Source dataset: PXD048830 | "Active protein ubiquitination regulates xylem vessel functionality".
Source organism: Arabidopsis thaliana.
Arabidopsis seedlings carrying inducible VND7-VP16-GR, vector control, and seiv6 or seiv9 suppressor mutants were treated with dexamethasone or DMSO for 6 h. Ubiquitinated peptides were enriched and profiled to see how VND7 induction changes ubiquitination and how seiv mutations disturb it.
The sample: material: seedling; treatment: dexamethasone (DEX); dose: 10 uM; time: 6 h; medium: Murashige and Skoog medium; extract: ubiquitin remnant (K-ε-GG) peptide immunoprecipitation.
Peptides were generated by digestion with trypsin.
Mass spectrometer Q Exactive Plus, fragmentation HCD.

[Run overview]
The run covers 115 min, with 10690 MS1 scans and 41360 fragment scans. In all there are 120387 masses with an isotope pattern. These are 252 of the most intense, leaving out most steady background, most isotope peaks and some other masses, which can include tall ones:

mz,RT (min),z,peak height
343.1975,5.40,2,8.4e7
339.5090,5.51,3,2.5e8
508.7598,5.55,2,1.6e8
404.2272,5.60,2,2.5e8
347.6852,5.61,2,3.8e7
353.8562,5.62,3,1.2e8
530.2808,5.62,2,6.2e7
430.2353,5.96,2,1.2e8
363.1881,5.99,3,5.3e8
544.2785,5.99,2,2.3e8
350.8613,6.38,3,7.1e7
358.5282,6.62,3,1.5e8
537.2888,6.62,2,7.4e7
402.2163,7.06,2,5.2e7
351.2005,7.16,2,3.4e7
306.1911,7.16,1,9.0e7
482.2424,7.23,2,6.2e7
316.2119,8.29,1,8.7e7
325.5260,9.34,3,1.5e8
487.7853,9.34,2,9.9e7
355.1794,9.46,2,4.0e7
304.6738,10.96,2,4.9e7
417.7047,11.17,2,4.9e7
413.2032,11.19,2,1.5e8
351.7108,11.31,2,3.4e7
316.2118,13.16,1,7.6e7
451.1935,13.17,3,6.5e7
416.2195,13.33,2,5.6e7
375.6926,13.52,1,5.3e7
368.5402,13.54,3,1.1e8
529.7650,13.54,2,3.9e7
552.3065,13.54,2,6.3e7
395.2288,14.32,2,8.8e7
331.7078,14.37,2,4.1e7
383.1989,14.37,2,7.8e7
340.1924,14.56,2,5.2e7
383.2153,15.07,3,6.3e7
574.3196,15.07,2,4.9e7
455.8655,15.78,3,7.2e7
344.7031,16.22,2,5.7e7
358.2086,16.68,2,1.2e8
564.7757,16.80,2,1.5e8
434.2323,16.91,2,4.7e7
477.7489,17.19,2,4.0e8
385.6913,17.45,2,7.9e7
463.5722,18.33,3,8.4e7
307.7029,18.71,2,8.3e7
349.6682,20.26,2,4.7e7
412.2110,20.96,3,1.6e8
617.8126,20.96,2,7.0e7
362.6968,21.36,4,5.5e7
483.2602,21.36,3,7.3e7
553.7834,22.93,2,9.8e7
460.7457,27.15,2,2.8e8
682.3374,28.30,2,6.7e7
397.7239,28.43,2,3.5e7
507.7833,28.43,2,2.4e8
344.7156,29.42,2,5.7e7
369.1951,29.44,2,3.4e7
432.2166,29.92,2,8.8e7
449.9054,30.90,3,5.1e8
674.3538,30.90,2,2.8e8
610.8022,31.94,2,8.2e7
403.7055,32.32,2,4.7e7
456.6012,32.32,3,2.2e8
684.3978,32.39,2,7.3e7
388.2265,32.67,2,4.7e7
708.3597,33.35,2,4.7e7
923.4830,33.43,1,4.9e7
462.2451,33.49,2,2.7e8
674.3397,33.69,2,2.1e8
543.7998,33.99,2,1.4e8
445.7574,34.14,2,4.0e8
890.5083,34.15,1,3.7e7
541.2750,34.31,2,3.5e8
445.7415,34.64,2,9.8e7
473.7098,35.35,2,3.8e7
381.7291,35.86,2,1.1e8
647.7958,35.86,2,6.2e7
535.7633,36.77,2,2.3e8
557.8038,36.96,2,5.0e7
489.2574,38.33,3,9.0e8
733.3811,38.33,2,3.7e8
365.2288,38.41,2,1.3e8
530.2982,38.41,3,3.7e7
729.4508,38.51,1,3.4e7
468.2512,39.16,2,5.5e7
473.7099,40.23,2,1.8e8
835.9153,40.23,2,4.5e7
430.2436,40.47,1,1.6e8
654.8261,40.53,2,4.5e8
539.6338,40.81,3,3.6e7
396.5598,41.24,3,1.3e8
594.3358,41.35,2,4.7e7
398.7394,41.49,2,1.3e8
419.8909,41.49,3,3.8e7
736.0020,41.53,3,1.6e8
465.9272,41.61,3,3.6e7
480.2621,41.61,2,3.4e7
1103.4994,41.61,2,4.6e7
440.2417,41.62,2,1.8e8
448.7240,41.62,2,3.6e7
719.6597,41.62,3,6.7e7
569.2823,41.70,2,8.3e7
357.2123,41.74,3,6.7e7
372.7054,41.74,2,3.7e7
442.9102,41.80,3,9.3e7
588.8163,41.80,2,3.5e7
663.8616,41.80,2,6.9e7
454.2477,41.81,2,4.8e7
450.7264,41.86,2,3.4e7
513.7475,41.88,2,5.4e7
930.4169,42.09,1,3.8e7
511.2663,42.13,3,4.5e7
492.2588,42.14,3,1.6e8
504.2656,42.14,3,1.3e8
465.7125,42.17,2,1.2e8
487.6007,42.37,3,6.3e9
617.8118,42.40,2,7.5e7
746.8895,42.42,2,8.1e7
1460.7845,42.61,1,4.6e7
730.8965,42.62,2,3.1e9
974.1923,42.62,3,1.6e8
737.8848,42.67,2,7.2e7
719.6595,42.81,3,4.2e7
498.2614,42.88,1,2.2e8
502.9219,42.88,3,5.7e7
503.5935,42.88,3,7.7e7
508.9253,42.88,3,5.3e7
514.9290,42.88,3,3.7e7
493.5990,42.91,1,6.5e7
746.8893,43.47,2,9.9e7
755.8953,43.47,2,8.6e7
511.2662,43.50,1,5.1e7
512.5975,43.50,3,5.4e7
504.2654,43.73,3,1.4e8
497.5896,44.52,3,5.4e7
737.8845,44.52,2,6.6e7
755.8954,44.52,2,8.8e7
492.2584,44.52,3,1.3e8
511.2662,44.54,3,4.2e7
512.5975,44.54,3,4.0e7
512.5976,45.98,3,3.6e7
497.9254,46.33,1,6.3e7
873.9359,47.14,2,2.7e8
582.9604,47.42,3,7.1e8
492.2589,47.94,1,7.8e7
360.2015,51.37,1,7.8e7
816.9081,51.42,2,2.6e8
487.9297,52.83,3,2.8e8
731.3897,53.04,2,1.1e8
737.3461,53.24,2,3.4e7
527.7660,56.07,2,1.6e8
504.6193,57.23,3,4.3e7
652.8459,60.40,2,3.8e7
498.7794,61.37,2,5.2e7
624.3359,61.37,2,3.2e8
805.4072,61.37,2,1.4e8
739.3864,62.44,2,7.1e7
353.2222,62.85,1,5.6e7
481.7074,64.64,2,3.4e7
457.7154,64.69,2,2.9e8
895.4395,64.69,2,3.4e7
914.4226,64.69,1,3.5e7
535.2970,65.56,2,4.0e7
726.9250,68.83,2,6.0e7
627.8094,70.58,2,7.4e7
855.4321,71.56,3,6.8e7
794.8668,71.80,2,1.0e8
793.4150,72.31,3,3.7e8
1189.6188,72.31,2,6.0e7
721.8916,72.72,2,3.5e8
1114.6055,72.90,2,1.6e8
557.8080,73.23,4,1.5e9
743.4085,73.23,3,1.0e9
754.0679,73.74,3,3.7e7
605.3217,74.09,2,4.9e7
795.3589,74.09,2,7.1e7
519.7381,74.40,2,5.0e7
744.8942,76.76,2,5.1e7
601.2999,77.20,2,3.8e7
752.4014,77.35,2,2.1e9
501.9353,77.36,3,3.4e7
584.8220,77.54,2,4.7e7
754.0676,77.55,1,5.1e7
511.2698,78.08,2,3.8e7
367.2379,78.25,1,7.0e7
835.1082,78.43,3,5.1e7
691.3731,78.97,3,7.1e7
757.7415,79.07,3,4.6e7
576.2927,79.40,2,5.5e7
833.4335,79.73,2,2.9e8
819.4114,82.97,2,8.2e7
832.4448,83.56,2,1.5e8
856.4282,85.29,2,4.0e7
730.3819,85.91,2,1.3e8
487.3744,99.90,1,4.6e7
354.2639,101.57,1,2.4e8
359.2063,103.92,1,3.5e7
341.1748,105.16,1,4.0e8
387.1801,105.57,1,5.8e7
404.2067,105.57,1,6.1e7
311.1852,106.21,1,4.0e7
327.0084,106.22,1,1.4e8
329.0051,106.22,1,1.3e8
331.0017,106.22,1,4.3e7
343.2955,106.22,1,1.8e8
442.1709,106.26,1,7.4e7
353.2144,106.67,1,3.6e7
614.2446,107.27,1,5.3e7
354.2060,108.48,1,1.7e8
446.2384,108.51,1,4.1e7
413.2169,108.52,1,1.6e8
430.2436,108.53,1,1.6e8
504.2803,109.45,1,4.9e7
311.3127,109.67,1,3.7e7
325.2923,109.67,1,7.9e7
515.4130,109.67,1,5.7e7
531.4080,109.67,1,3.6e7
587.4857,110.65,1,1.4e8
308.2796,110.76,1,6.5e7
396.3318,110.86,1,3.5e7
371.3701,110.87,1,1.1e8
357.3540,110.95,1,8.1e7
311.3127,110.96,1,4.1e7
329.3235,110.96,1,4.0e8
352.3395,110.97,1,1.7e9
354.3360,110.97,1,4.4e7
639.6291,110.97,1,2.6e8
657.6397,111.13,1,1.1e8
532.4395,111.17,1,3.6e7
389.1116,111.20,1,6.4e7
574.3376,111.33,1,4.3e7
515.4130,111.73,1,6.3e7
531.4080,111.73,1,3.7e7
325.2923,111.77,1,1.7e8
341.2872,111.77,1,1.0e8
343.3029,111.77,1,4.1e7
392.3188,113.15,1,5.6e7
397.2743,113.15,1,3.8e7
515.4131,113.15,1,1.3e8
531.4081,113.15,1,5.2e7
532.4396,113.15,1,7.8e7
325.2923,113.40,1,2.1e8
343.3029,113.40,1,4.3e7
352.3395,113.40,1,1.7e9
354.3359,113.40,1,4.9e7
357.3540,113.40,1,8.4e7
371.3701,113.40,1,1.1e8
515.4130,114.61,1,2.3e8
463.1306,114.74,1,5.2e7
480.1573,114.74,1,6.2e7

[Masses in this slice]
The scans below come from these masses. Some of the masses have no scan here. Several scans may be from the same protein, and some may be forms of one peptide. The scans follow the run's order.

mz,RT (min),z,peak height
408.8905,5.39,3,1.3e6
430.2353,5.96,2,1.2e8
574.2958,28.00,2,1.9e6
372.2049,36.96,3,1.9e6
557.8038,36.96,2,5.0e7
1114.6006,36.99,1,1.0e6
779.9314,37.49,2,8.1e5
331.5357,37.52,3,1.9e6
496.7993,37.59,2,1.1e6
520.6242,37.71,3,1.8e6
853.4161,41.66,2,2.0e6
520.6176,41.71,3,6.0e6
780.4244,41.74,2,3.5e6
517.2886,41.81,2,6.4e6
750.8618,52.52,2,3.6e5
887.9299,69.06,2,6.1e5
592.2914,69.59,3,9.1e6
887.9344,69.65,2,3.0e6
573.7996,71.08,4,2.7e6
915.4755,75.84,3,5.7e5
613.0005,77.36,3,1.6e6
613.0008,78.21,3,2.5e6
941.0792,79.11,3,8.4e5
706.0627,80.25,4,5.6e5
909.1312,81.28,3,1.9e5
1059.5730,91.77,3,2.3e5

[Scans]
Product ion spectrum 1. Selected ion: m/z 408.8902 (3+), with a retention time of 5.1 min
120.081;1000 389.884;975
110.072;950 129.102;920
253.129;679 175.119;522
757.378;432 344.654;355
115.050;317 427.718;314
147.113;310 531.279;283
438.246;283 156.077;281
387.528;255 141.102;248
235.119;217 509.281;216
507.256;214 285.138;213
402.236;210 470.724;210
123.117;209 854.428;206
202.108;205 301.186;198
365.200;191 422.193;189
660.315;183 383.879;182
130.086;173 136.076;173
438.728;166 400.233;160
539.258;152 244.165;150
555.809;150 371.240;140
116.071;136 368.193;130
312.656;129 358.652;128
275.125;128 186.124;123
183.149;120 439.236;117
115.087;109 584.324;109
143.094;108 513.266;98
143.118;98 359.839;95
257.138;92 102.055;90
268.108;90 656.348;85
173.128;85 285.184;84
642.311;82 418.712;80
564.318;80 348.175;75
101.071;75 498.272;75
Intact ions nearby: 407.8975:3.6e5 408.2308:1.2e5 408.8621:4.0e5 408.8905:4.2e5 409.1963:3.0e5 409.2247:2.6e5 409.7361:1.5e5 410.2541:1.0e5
Identified fragments: 129.102 is y1-H2O | 253.129 is y7^3+ | 757.378 is y7 | 427.718 is y8^2+ | 147.113 is y1 | 531.279 is y5 | 402.236 is y4 | 854.428 is y8 | 301.186 is y3 | 660.315 is y6 | 130.086 is y1-NH3 | 244.165 is y2 | 371.240 is b2 | 186.124 is b2^2+ | 513.266 is y5-H2O | 257.138 is y5-H2O^2+ | 102.055 is E immonium | 642.311 is y6-H2O | 418.712 is y8-H2O^2+
What it could be:
1) K[GG]KPPEETGPK, likely
2) KK[GG]PPEETGPK, unlikely
Source protein: Vesicle-associated protein 4-2 (PVA42, Q8VYN2)

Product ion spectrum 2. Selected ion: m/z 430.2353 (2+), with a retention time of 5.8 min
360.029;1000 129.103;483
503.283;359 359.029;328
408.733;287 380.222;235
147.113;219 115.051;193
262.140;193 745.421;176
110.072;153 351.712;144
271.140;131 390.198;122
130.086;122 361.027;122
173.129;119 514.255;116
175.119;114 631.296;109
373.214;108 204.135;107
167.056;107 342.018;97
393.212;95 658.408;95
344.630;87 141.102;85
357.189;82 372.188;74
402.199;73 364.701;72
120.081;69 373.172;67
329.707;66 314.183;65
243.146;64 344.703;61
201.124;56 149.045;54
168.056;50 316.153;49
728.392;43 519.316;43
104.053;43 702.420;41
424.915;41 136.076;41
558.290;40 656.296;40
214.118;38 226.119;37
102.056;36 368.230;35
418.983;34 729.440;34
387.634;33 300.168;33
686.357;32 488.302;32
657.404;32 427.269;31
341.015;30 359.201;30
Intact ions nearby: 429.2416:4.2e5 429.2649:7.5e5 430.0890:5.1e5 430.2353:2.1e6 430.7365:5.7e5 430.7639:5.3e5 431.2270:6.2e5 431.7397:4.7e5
Identified fragments: -
What it could be: not identified

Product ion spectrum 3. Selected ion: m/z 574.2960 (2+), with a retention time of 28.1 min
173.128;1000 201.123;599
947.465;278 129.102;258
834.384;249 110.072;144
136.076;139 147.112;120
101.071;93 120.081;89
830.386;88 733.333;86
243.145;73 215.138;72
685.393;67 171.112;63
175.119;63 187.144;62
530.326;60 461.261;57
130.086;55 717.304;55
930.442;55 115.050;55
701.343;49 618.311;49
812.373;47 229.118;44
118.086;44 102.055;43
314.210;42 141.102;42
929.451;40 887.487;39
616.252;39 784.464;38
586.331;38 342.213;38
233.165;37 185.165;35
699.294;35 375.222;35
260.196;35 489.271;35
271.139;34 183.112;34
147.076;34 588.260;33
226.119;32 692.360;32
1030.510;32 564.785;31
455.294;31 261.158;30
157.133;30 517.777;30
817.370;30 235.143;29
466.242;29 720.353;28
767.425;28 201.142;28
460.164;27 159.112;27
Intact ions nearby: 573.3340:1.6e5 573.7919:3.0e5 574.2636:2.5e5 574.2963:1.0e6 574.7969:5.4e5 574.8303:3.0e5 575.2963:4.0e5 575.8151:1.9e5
Identified fragments: 173.128 is a2 | 201.123 is b2 | 947.465 is y8 | 834.384 is y7 | 733.333 is y6 | 243.145 is int. NK | 215.138 is int. IT | 187.144 is int. IT-CO | 930.442 is y8-NH3 | 618.311 is y5 | 229.118 is y2-H2O | 118.086 is y1 | 102.055 is E immonium | 314.210 is b3 | 929.451 is y8-H2O | 375.222 is y3 | 489.271 is y4 | 183.112 is b2-H2O | 1030.510 is b9 | 817.370 is y7-NH3 | 460.164 is int. TDEN
What it could be:
1) TVITDENKEV, confident
Source protein: Uncharacterized protein At5g48480 (At5g48480, Q9LV66)

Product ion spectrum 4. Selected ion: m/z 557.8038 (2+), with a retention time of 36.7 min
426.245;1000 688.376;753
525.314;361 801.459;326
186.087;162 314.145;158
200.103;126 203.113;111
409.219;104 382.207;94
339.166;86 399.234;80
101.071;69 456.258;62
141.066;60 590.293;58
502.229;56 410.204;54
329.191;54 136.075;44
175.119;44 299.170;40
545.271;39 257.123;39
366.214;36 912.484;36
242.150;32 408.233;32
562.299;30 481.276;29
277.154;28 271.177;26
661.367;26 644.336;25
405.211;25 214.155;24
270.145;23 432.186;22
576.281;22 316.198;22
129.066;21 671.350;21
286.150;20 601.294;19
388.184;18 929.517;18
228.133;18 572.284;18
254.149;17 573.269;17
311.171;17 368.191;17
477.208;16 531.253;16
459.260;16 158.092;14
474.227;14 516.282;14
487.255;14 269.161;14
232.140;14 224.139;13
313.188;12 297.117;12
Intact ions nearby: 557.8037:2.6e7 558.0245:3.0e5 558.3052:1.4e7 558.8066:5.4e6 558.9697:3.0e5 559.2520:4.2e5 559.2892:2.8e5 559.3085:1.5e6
Identified fragments: 426.245 is y4 | 688.376 is y6 | 525.314 is y5 | 801.459 is y7 | 186.087 is b3 | 314.145 is b4 | 200.103 is int. AQ | 409.219 is b5-H2O | 101.071 is Q immonium | 590.293 is b6 | 410.204 is b5-NH3 | 329.191 is y3 | 136.075 is Y immonium | 175.119 is y1 | 257.123 is int. GAQ | 912.484 is y8-NH3 | 242.150 is int. QL | 408.233 is y4-H2O | 562.299 is a6 | 277.154 is int. LY | 405.211 is int. QLY | 214.155 is int. QL-CO | 129.066 is int. GA | 671.350 is b7-H2O | 286.150 is a4 | 929.517 is y8 | 572.284 is b6-H2O | 573.269 is b6-NH3 | 158.092 is a3 | 232.140 is y2 | 313.188 is int. AQL | 297.117 is b4-NH3
What it could be:
1) GGAQLYVPPGR, confident
Source protein: Pectin lyase-like superfamily protein (At5g49215, Q8RX04)

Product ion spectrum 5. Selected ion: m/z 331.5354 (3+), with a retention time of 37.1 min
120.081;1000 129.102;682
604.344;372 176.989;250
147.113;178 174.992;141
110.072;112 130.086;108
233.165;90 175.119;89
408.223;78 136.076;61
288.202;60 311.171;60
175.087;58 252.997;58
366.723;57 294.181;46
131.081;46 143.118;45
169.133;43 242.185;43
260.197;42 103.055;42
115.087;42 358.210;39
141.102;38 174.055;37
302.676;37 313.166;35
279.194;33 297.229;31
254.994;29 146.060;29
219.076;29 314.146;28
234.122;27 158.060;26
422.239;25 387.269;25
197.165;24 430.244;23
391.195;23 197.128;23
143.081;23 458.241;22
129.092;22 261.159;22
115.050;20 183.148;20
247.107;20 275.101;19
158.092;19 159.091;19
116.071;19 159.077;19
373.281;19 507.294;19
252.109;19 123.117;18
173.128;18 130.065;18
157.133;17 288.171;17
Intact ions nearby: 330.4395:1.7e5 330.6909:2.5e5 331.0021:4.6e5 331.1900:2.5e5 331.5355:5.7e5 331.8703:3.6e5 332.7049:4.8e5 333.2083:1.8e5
Identified fragments: 120.081 is F immonium | 129.102 is y1-H2O | 604.344 is y5 | 147.113 is y1 | 130.086 is y1-NH3 | 233.165 is a2 | 408.223 is y3 | 311.171 is int. PVN | 366.723 is y6^2+ | 294.181 is y2 | 169.133 is int. PV-CO | 242.185 is int. LK | 358.210 is y6-NH3^2+ | 302.676 is y5^2+ | 391.195 is y3-NH3 | 197.128 is int. PV | 458.241 is int. PVNF | 261.159 is b2 | 507.294 is y4
What it could be:
1) FLKPVNFK, probable

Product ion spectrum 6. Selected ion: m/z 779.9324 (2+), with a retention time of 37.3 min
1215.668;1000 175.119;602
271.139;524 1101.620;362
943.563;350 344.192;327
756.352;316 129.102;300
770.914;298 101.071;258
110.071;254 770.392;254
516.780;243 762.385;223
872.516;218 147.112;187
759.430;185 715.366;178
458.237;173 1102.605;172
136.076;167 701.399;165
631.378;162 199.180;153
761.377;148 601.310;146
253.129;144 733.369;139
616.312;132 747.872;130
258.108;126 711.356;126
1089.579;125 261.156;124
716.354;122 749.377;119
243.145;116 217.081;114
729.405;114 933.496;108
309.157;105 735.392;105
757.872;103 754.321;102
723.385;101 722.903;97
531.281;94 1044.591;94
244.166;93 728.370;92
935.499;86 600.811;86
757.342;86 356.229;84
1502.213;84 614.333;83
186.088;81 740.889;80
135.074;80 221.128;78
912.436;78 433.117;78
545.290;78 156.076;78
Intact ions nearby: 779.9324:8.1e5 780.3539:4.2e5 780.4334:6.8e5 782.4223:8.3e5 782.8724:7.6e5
Identified fragments: 1215.668 is y11 | 175.119 is y1 | 1101.620 is y10 | 943.563 is y8 | 344.192 is b2 | 770.914 is precursor-H2O^2+ | 101.071 is Q immonium | 872.516 is y7 | 759.430 is y6 | 458.237 is b3 | 631.378 is y5 | 616.312 is b5 | 729.405 is y12^2+ | 1044.591 is y9
What it could be:
1) TK[GG]NGTALQTELIR, confident
Source protein: Phenylalanine ammonia-lyase 2 (PAL2, P45724)

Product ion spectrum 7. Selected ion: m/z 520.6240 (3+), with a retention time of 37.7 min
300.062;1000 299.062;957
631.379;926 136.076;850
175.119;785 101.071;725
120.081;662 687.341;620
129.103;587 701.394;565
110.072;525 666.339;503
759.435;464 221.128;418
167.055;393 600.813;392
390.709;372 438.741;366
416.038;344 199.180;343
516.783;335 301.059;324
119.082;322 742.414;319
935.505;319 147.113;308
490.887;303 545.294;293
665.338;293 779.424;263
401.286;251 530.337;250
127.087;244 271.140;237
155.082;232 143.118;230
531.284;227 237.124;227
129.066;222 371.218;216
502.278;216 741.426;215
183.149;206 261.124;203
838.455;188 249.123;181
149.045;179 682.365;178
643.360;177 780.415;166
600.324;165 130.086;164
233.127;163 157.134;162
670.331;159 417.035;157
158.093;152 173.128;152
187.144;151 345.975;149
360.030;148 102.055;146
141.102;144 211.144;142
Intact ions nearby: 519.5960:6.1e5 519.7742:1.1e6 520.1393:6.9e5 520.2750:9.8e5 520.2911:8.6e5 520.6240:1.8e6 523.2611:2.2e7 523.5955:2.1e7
Identified fragments: 631.379 is y5 | 175.119 is y1 | 101.071 is Q immonium | 687.341 is b6 | 759.435 is y6 | 742.414 is y6-NH3 | 401.286 is y3 | 530.337 is y4 | 371.218 is y6-H2O^2+ | 741.426 is y6-H2O | 249.123 is b4-H2O^2+ | 158.093 is y1-NH3 | 102.055 is E immonium
What it could be:
1) TK[GG]NGTALQTELIR as its M+1 isotope, confident
Source protein: Phenylalanine ammonia-lyase 2 (PAL2, P45724)

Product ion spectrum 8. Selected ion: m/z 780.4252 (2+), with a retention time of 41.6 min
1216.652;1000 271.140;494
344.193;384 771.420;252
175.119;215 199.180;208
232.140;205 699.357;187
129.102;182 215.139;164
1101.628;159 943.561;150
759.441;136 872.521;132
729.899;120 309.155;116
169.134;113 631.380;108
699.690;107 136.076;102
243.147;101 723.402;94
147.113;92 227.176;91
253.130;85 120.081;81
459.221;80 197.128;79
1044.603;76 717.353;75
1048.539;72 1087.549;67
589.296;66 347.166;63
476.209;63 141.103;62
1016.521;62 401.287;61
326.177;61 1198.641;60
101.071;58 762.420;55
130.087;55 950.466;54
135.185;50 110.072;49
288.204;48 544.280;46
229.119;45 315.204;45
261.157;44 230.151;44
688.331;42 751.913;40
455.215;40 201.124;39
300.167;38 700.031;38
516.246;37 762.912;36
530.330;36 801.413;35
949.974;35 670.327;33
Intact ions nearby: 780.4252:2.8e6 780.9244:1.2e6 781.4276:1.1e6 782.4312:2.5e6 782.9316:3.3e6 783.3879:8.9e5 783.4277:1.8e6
Against scan 6, the neutral mass is about 0.99 Da heavier. The peaks in common include that scan's b2, y1, y5, y6, y7, y8, y9 and y10. Shifted by that mass, divided by the ion's charge: that scan's b3 to 459.221, y11 to 1216.652, y12^2+ to 729.899.
Identified fragments: 1216.652 is y11 | 344.193 is b2 | 771.420 is precursor-H2O^2+ | 175.119 is y1 | 199.180 is int. LI-CO | 1101.628 is y10 | 943.561 is y8 | 759.441 is y6 | 872.521 is y7 | 729.899 is y12^2+ | 631.380 is y5 | 227.176 is int. LI | 459.221 is b3 | 1044.603 is y9 | 401.287 is y3 | 1198.641 is y11-H2O | 101.071 is Q immonium | 288.204 is y2 | 688.331 is b6 | 516.246 is b4 | 530.330 is y4 | 801.413 is b7
What it could be:
1) TK[GG]N[Deamidated]GTALQTELIR, probable
Source protein: Phenylalanine ammonia-lyase 2 (PAL2, P45724)

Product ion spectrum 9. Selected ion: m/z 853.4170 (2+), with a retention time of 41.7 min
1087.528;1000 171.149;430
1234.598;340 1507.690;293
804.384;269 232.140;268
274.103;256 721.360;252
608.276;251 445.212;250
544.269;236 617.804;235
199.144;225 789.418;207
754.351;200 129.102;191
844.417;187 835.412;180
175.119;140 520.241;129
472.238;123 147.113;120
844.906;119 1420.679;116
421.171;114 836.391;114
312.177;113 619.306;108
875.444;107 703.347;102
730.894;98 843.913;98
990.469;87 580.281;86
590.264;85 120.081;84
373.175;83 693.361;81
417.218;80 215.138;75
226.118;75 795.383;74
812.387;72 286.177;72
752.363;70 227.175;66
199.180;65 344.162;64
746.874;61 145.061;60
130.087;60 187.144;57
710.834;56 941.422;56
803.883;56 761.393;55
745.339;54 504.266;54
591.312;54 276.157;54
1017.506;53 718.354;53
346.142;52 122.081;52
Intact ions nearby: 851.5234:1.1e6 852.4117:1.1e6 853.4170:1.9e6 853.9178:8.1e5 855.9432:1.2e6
Identified fragments: 1087.528 is y8 | 171.149 is a2 | 1234.598 is y9 | 1507.690 is y12 | 274.103 is int. SGE | 544.269 is y8^2+ | 617.804 is y9^2+ | 199.144 is b2 | 754.351 is y12^2+ | 129.102 is y1-H2O | 844.417 is precursor-H2O^2+ | 472.238 is b5 | 147.113 is y1 | 844.906 is precursor-NH3^2+ | 1420.679 is y11 | 421.171 is int. SGEF | 619.306 is b6 | 875.444 is y6 | 990.469 is y7 | 120.081 is F immonium | 373.175 is int. VSGE | 286.177 is b3 | 145.061 is int. SG | 130.087 is y1-NH3 | 710.834 is y11^2+ | 803.883 is y13^2+ | 745.339 is y12-H2O^2+ | 504.266 is y4 | 591.312 is a6 | 276.157 is y2
What it could be:
1) VVSGEFPDEK[GG]DLEK, confident
Source protein: Gamma-glutamyl peptidase 1 (GGP1, Q9M0A7)

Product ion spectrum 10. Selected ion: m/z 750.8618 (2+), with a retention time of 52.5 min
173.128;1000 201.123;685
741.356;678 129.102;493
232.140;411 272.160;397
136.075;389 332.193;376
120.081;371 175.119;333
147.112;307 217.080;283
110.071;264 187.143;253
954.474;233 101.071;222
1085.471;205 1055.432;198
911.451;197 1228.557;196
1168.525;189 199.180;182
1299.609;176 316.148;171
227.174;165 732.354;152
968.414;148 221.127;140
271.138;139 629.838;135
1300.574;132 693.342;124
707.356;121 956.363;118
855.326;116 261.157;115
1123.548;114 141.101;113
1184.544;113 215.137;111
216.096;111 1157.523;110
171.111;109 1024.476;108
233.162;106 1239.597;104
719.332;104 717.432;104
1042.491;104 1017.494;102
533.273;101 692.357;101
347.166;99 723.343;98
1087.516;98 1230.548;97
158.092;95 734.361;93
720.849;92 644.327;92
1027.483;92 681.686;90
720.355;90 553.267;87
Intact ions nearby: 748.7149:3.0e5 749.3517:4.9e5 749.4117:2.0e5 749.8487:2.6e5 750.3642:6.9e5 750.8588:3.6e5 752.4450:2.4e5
Identified fragments: 173.128 is a2 | 201.123 is b2 | 741.356 is precursor-H2O^2+ | 272.160 is b3 | 332.193 is y2 | 110.071 is H immonium | 1055.432 is b10 | 911.451 is y7 | 1228.557 is y10 | 1168.525 is b11 | 1299.609 is y11 | 956.363 is b9 | 1157.523 is y9 | 1024.476 is y8-H2O | 1042.491 is y8
What it could be:
1) SLAADMDDHVLK[GG]A as its M+1 isotope, confident
Source protein: MLP-like protein 328 (MLP328, Q9ZVF3)

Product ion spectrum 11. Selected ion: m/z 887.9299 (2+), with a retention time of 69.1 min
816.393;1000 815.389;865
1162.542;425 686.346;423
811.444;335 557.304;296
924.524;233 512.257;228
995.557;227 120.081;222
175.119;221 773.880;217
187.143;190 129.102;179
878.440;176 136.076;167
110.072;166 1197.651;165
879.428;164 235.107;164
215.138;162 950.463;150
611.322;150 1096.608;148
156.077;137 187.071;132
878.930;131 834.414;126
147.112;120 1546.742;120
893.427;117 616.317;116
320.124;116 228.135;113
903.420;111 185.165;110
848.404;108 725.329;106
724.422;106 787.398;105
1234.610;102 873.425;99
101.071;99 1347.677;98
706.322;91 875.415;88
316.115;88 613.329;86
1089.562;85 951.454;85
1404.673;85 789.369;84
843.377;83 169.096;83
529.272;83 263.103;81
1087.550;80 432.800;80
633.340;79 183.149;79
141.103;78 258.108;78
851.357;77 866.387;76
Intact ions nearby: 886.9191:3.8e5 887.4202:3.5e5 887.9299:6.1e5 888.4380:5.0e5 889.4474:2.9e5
Identified fragments: 811.444 is y6 | 924.524 is y7 | 512.257 is y3 | 995.557 is y8 | 120.081 is F immonium | 110.072 is H immonium | 1197.651 is y10 | 879.428 is precursor-NH3^2+ | 235.107 is a2 | 611.322 is y4 | 1096.608 is y9 | 156.077 is y1 | 878.930 is precursor-H2O^2+ | 320.124 is b3 | 724.422 is y5 | 316.115 is int. GEE | 263.103 is b2
What it could be:
1) DFGEETTALSIVNK[GG]H, confident
Source protein: Small ribosomal subunit protein eS12z (RPS12A, Q9S9P1)

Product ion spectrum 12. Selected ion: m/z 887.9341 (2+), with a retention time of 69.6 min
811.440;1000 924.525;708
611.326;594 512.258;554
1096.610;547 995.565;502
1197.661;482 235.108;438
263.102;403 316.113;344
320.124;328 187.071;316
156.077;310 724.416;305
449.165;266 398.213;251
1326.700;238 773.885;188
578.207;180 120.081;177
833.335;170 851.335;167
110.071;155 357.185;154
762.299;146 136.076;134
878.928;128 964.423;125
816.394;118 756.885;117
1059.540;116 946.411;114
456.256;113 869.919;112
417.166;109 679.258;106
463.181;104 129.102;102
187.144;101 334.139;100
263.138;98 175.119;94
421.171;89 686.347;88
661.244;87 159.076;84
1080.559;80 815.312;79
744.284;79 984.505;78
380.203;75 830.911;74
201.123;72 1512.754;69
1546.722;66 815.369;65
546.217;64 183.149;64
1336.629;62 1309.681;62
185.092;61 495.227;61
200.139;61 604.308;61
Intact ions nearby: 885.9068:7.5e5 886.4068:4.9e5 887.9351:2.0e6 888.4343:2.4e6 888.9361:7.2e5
The same precursor as scan 11. Recurring here: scan 11's y3, y4, y5, y6, y7, y8, y9 and y10.
Identified fragments: 811.440 is y6 | 924.525 is y7 | 611.326 is y4 | 512.258 is y3 | 1096.610 is y9 | 995.565 is y8 | 1197.661 is y10 | 235.108 is a2 | 263.102 is b2 | 316.113 is int. GEE | 320.124 is b3 | 187.071 is int. GE | 156.077 is y1 | 724.416 is y5 | 449.165 is b4 | 398.213 is y2 | 1326.700 is y11 | 578.207 is b5 | 120.081 is F immonium | 833.335 is b8-H2O | 851.335 is b8 | 110.071 is H immonium | 357.185 is int. NK[GG] | 762.299 is b7-H2O | 878.928 is precursor-H2O^2+ | 964.423 is b9 | 756.885 is y13^2+ | 946.411 is b9-H2O | 456.256 is int. VNK[GG] | 679.258 is b6 | 463.181 is int. FGEE | 334.139 is int. FGE | 421.171 is a4 | 661.244 is b6-H2O | 159.076 is int. GE-CO | 380.203 is y2-H2O | 201.123 is int. LS | 1512.754 is y13 | 1309.681 is y11-NH3 | 495.227 is y3-NH3
What it could be:
1) DFGEETTALSIVNK[GG]H, confident
Source protein: Small ribosomal subunit protein eS12z (RPS12A, Q9S9P1)

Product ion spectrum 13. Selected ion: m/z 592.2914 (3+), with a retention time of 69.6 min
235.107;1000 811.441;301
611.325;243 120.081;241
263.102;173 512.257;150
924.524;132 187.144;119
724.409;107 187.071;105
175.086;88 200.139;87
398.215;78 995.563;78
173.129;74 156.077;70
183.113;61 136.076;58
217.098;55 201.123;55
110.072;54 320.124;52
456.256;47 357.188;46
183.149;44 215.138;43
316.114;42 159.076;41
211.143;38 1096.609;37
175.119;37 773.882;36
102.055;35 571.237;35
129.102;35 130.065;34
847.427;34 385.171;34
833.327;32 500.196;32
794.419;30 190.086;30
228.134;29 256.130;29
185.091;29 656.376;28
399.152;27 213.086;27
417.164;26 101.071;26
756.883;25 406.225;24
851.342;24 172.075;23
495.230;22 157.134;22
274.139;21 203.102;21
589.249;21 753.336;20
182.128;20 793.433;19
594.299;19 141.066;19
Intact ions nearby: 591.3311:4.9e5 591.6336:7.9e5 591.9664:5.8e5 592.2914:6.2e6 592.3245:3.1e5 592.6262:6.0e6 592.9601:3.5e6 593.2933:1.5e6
The same neutral mass as scan 12, at another charge and at about the same time. The peaks in common include that scan's y3, y4, y5, y6, y7, y8, y9 and y13^2+.
Identified fragments: 235.107 is a2 | 811.441 is y6 | 611.325 is y4 | 120.081 is F immonium | 263.102 is b2 | 512.257 is y3 | 924.524 is y7 | 724.409 is y5 | 187.071 is int. GE | 398.215 is y2 | 995.563 is y8 | 173.129 is int. LS-CO | 156.077 is y1 | 183.113 is int. LS-H2O | 201.123 is int. LS | 110.072 is H immonium | 320.124 is b3 | 456.256 is int. VNK[GG] | 357.188 is int. NK[GG] | 316.114 is int. GEE | 159.076 is int. GE-CO | 1096.609 is y9 | 102.055 is E immonium | 833.327 is b8-H2O | 794.419 is y6-NH3 | 256.130 is int. TTA-H2O | 185.091 is int. TT-H2O | 417.164 is int. GEET | 756.883 is y13^2+ | 406.225 is y6^2+ | 851.342 is b8 | 495.230 is y3-NH3 | 274.139 is int. TTA | 203.102 is int. TT | 793.433 is y6-H2O | 594.299 is y4-NH3
What it could be:
1) DFGEETTALSIVNK[GG]H, confident
Source protein: Small ribosomal subunit protein eS12z (RPS12A, Q9S9P1)

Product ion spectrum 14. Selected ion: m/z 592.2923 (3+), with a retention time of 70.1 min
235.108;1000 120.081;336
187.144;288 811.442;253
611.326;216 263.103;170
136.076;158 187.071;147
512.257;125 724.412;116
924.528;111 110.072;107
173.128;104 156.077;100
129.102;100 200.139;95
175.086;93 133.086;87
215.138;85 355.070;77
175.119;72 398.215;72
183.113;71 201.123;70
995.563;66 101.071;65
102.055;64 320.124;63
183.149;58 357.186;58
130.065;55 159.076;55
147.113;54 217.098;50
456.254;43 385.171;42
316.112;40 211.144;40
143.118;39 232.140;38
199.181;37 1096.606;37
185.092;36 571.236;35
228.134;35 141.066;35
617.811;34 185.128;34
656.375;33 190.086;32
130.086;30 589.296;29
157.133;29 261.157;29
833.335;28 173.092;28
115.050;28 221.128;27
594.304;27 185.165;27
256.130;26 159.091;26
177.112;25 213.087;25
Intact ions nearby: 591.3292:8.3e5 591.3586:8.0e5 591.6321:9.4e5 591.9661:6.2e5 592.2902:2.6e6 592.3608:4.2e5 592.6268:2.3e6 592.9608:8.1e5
Same neutral mass as scan 12, in a different charge state. Shared peaks include scan 12's y2, y3, y4, y5, y6, y7, y8 and y9.
Identified fragments: 235.108 is a2 | 120.081 is F immonium | 811.442 is y6 | 611.326 is y4 | 263.103 is b2 | 187.071 is int. GE | 512.257 is y3 | 724.412 is y5 | 924.528 is y7 | 110.072 is H immonium | 173.128 is int. LS-CO | 156.077 is y1 | 398.215 is y2 | 183.113 is int. LS-H2O | 201.123 is int. LS | 995.563 is y8 | 102.055 is E immonium | 320.124 is b3 | 357.186 is int. NK[GG] | 159.076 is int. GE-CO | 456.254 is int. VNK[GG] | 316.112 is int. GEE | 1096.606 is y9 | 185.128 is int. AL | 157.133 is int. AL-CO | 833.335 is b8-H2O | 173.092 is int. TA | 594.304 is y4-NH3
What it could be:
1) DFGEETTALSIVNK[GG]H, confident
Source protein: Small ribosomal subunit protein eS12z (RPS12A, Q9S9P1)

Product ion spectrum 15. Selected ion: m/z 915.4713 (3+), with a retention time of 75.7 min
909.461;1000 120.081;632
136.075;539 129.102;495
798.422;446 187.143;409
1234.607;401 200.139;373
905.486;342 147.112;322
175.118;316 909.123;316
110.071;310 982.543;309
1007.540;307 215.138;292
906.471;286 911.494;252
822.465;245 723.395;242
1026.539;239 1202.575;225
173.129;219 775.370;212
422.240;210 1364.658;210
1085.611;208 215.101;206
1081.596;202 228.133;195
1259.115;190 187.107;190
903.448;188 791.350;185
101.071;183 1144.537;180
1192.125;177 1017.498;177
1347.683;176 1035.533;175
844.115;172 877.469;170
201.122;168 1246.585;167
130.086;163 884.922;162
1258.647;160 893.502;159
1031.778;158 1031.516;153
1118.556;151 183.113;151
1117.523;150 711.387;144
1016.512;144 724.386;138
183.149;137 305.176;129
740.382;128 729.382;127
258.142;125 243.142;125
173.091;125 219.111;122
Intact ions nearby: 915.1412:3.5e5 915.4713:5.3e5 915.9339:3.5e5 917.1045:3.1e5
Identified fragments: 909.461 is precursor-NH3^3+ | 120.081 is F immonium | 129.102 is y1-H2O | 200.139 is a2 | 147.112 is y1 | 909.123 is precursor-H2O^3+ | 110.071 is H immonium | 1007.540 is y9 | 822.465 is y7 | 723.395 is y6 | 422.240 is y3 | 228.133 is b2 | 101.071 is a1 | 1017.498 is y18-H2O^2+ | 1246.585 is b12-H2O | 130.086 is y1-NH3 | 1258.647 is y22^2+ | 893.502 is y8 | 1118.556 is b11-NH3 | 740.382 is y12^2+ | 258.142 is y2-NH3
What it could be:
1) QVIVDHALSN[Deamidated]GETEK[GG]NAVTSIFQK as its M+1 isotope, likely
2) QVIVDHALSNGETEK[GG]NAVTSIFQK as its M+2 isotope, unlikely
Source protein: Phenylalanine ammonia-lyase 2 (PAL2, P45724)

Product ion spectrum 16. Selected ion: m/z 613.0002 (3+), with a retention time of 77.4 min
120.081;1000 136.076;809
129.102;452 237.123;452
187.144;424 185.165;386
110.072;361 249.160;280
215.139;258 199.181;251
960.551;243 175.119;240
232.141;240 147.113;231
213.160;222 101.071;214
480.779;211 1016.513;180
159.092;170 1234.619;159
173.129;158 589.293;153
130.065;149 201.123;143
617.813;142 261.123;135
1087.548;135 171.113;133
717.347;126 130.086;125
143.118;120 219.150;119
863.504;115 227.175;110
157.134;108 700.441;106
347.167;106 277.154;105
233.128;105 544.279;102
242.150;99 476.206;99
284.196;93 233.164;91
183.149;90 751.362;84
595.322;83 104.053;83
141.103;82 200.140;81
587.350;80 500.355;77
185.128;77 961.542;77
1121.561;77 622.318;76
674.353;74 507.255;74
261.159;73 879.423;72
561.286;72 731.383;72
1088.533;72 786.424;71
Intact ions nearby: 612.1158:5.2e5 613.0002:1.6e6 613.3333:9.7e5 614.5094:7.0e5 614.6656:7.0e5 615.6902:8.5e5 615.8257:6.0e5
Identified fragments: 120.081 is F immonium | 136.076 is Y immonium | 129.102 is y1-H2O | 185.165 is a2 | 147.113 is y1 | 213.160 is b2 | 101.071 is Q immonium | 201.123 is y2-NH3 | 130.086 is y1-NH3 | 242.150 is int. ALG | 284.196 is b3 | 751.362 is y7 | 200.140 is y2-H2O | 1121.561 is y9 | 622.318 is y6 | 879.423 is y8 | 561.286 is y9^2+
What it could be:
1) VLALGYVK[GG]QEFADAAK, probable
Source protein: Gamma-glutamyl peptidase 1 (GGP1, Q9M0A7)

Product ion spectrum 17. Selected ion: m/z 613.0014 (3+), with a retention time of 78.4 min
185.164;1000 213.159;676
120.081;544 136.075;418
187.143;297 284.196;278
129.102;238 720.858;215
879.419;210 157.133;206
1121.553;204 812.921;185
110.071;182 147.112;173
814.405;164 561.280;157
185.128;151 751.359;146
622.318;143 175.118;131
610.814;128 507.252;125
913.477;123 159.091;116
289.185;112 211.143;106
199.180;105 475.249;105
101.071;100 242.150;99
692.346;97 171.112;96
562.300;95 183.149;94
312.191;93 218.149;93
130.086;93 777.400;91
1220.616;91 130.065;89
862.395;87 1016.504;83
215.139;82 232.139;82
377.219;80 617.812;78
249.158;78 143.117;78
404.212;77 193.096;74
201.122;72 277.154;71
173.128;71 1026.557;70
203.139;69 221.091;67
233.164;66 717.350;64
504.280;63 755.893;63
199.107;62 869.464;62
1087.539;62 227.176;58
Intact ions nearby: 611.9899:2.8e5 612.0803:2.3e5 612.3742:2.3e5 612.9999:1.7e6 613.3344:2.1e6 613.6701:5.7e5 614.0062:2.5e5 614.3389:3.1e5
The same precursor as scan 16. The peaks in common include scan 16's b2, b3, y1, y6, y7, y8, y9 and y9^2+.
Identified fragments: 185.164 is a2 | 213.159 is b2 | 120.081 is F immonium | 136.075 is Y immonium | 284.196 is b3 | 129.102 is y1-H2O | 720.858 is y12^2+ | 879.419 is y8 | 157.133 is int. LA-CO | 1121.553 is y9 | 812.921 is y14^2+ | 147.112 is y1 | 561.280 is y9^2+ | 185.128 is int. LA | 751.359 is y7 | 622.318 is y6 | 610.814 is y10^2+ | 289.185 is y3 | 475.249 is y5 | 101.071 is Q immonium | 242.150 is int. ALG | 692.346 is y11^2+ | 171.112 is int. LG | 562.300 is int. GYVK[GG] | 218.149 is y2 | 130.086 is y1-NH3 | 777.400 is y13^2+ | 1220.616 is y10 | 862.395 is y8-NH3 | 143.117 is int. LG-CO | 404.212 is y4 | 193.096 is int. GY-CO | 201.122 is y2-NH3 | 221.091 is int. GY | 869.464 is y15^2+
What it could be:
1) VLALGYVK[GG]QEFADAAK, confident
Source protein: Gamma-glutamyl peptidase 1 (GGP1, Q9M0A7)

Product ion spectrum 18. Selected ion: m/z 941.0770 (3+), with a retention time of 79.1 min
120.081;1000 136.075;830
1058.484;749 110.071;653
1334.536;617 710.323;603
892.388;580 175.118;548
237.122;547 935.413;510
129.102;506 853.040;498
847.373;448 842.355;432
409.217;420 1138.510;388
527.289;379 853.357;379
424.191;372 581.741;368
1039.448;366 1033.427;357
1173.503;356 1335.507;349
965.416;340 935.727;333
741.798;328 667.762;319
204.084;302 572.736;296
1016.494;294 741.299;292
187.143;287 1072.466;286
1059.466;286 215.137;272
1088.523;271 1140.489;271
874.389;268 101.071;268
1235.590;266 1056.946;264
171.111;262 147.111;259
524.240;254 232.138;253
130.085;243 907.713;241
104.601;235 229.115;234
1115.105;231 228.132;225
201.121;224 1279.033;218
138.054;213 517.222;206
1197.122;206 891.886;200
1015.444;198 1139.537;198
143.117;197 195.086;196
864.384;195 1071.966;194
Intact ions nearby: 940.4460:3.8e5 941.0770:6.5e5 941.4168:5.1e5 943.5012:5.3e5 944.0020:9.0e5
Identified fragments: 120.081 is F immonium | 136.075 is Y immonium | 110.071 is H immonium | 1334.536 is y11 | 710.323 is y5 | 892.388 is b8 | 175.118 is y1 | 237.122 is a2 | 935.413 is precursor-NH3^3+ | 847.373 is y6 | 842.355 is y14^2+ | 409.217 is y3 | 1138.510 is b10 | 424.191 is y6^2+ | 581.741 is y9^2+ | 1039.448 is b9 | 1033.427 is y8 | 965.416 is y16^2+ | 741.798 is y12^2+ 13C | 667.762 is y11^2+ | 572.736 is y9-H2O^2+ | 741.299 is y12^2+ | 1072.466 is y18^2+ 13C | 1140.489 is y19^2+ | 874.389 is b8-H2O | 524.240 is y4 | 201.121 is int. VT | 1279.033 is y22^2+ | 517.222 is y8^2+ | 891.886 is y15^2+ | 1015.444 is y8-H2O | 864.384 is a8 | 1071.966 is y18^2+
What it could be:
1) TYGGYHNVFVTTFGDEGEHWDSFR, confident
Source protein: Gamma-glutamyl peptidase 1 (GGP1, Q9M0A7)

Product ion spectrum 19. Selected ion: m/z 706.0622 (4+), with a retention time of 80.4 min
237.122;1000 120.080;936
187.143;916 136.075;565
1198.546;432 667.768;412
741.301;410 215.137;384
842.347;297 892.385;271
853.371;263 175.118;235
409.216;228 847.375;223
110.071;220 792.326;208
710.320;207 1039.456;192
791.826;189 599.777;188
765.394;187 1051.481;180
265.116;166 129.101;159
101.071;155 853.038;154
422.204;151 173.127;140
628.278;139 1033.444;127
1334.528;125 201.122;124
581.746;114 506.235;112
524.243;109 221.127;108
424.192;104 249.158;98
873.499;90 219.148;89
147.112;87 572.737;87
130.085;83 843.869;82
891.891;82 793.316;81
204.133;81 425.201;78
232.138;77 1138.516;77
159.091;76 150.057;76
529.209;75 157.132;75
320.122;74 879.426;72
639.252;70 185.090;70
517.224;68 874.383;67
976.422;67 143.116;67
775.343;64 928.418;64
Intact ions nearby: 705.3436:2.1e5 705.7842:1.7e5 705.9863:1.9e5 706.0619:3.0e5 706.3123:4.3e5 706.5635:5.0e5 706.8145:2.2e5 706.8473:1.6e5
The same neutral mass as scan 18, in a different charge state. Shared peaks include that scan's y8, y8^2+, y9^2+, y11, y11^2+, y12^2+, y14^2+ and y15^2+.
Identified fragments: 237.122 is a2 | 120.080 is F immonium | 136.075 is Y immonium | 667.768 is y11^2+ | 741.301 is y12^2+ | 842.347 is y14^2+ | 892.385 is b8 | 853.371 is y22^3+ 13C | 175.118 is y1 | 409.216 is y3 | 847.375 is y6 | 110.071 is H immonium | 792.326 is y13^2+ 13C | 710.320 is y5 | 1039.456 is b9 | 791.826 is y13^2+ | 265.116 is b2 | 853.038 is y22^3+ | 173.127 is int. VT-CO | 1033.444 is y8 | 1334.528 is y11 | 201.122 is int. VT | 581.746 is y9^2+ | 506.235 is y4-H2O | 524.243 is y4 | 424.192 is y6^2+ | 572.737 is y9-H2O^2+ | 891.891 is y15^2+ | 793.316 is b7 | 1138.516 is b10 | 159.091 is W immonium | 320.122 is int. FGD | 639.252 is y10^2+ | 517.224 is y8^2+ | 874.383 is b8-H2O | 976.422 is y7
What it could be:
1) TYGGYHNVFVTTFGDEGEHWDSFR, confident
Source protein: Gamma-glutamyl peptidase 1 (GGP1, Q9M0A7)

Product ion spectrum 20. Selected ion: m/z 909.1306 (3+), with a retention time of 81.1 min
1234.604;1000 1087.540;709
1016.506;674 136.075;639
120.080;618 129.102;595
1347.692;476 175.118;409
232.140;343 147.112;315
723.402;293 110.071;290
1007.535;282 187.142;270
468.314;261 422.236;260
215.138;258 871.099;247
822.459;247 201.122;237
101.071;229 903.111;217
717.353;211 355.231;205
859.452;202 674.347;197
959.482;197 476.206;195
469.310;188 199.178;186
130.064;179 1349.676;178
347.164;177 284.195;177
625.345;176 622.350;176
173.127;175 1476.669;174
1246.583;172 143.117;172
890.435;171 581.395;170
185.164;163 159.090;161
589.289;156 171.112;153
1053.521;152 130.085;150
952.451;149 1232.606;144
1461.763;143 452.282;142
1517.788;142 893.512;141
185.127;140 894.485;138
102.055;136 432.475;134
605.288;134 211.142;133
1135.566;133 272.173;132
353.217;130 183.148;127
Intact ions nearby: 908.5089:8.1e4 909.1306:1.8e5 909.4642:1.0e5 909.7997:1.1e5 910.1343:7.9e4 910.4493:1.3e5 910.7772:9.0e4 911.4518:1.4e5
Identified fragments: 1087.540 is b20-NH3^2+ | 120.080 is F immonium | 129.102 is y1-H2O | 147.112 is y1 | 723.402 is y6 | 110.071 is H immonium | 1007.535 is y9 | 422.236 is y3 | 822.459 is y7 | 101.071 is Q immonium | 903.111 is precursor-H2O^3+ | 859.452 is b8 | 625.345 is y10^2+ | 622.350 is y5 | 1476.669 is b14 | 1246.583 is b12 | 890.435 is y15^2+ | 130.085 is y1-NH3 | 952.451 is b17^2+ | 1461.763 is y12-H2O | 893.512 is y8 | 102.055 is E immonium
What it could be:
1) [Gln->pyro-Glu]-QVIVDHALSNGETEK[GG]NAVTSIFQK, probable
Source protein: Phenylalanine ammonia-lyase 2 (PAL2, P45724)

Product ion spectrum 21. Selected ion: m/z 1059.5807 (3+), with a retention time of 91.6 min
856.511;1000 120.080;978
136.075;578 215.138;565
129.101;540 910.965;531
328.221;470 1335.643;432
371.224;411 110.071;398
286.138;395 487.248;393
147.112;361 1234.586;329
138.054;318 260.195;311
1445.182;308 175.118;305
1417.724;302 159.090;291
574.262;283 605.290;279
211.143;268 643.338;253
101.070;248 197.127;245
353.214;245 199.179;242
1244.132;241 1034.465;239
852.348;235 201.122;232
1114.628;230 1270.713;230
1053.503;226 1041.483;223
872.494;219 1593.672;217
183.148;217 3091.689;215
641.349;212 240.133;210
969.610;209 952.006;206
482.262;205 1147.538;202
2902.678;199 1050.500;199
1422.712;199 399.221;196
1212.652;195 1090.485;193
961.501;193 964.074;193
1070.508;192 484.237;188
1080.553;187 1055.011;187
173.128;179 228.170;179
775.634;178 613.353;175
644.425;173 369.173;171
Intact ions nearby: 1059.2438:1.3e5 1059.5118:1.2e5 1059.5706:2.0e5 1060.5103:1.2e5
Identified fragments: 856.511 is y8 | 120.080 is F immonium | 136.075 is Y immonium | 129.101 is y1-H2O | 910.965 is y17^2+ | 328.221 is int. ITI | 371.224 is y7-H2O^2+ | 286.138 is b3 | 147.112 is y1 | 260.195 is y2 | 482.262 is b5-H2O | 399.221 is b4 | 961.501 is y18^2+ | 484.237 is int. PDSIA | 613.353 is b6 | 644.425 is y6
What it could be:
1) LGDITIVK[GG]DAITPGSYFGNEIPDSIAIIK as its M+2 isotope, probable
Source protein: Gamma-glutamyl peptidase 1 (GGP1, Q9M0A7)

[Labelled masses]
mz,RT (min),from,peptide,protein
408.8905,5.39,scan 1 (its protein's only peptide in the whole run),K[GG]KPPEETGPK (site uncertain),PVA42 (rests on one peptide)
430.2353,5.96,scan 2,not assigned,-
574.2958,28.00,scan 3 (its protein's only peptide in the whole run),TVITDENKEV,At5g48480 (rests on one peptide)
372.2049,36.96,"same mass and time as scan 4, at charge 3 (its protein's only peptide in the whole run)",GGAQLYVPPGR,Pectin lyase-like superfamily protein (Q8RX04) (rests on one peptide)
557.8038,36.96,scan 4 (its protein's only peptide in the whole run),GGAQLYVPPGR,Pectin lyase-like superfamily protein (Q8RX04) (rests on one peptide)
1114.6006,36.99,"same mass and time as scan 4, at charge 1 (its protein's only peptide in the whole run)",GGAQLYVPPGR,Pectin lyase-like superfamily protein (Q8RX04) (rests on one peptide)
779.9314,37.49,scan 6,TK[GG]NGTALQTELIR,PAL2
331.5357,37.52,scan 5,FLKPVNFK,-
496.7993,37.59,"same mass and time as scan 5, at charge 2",FLKPVNFK,-
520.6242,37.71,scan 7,TK[GG]NGTALQTELIR as its M+1 isotope,PAL2
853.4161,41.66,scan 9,VVSGEFPDEK[GG]DLEK,GGP1
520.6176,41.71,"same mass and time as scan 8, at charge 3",TK[GG]N[Deamidated]GTALQTELIR,PAL2
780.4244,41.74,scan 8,TK[GG]N[Deamidated]GTALQTELIR,PAL2
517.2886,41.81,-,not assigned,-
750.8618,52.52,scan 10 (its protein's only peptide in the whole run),SLAADMDDHVLK[GG]A as its M+1 isotope,MLP328 (rests on one peptide)
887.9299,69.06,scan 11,DFGEETTALSIVNK[GG]H,RPS12A
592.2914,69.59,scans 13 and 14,DFGEETTALSIVNK[GG]H,RPS12A
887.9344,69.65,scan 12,DFGEETTALSIVNK[GG]H,RPS12A
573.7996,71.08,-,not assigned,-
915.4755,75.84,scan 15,QVIVDHALSN[Deamidated]GETEK[GG]NAVTSIFQK as its M+1 isotope (uncertain),PAL2
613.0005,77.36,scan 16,VLALGYVK[GG]QEFADAAK,GGP1
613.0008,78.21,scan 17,VLALGYVK[GG]QEFADAAK,GGP1
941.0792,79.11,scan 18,TYGGYHNVFVTTFGDEGEHWDSFR,GGP1
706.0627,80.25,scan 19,TYGGYHNVFVTTFGDEGEHWDSFR,GGP1
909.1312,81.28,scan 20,[Gln->pyro-Glu]-QVIVDHALSNGETEK[GG]NAVTSIFQK,PAL2
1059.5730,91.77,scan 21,LGDITIVK[GG]DAITPGSYFGNEIPDSIAIIK as its M+2 isotope,GGP1

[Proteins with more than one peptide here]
- Scans 6, 7, 8, 15 and 20: 2 peptides of Phenylalanine ammonia-lyase 2 (PAL2, P45724). These scans cover residues 123-135 and 596-619 of its 717 residues.
- Scans 9, 16, 17, 18, 19 and 21: 4 peptides of Gamma-glutamyl peptidase 1 (GGP1, Q9M0A7). These scans cover residues 22-59, 125-153 and 207-222 of its 250 residues.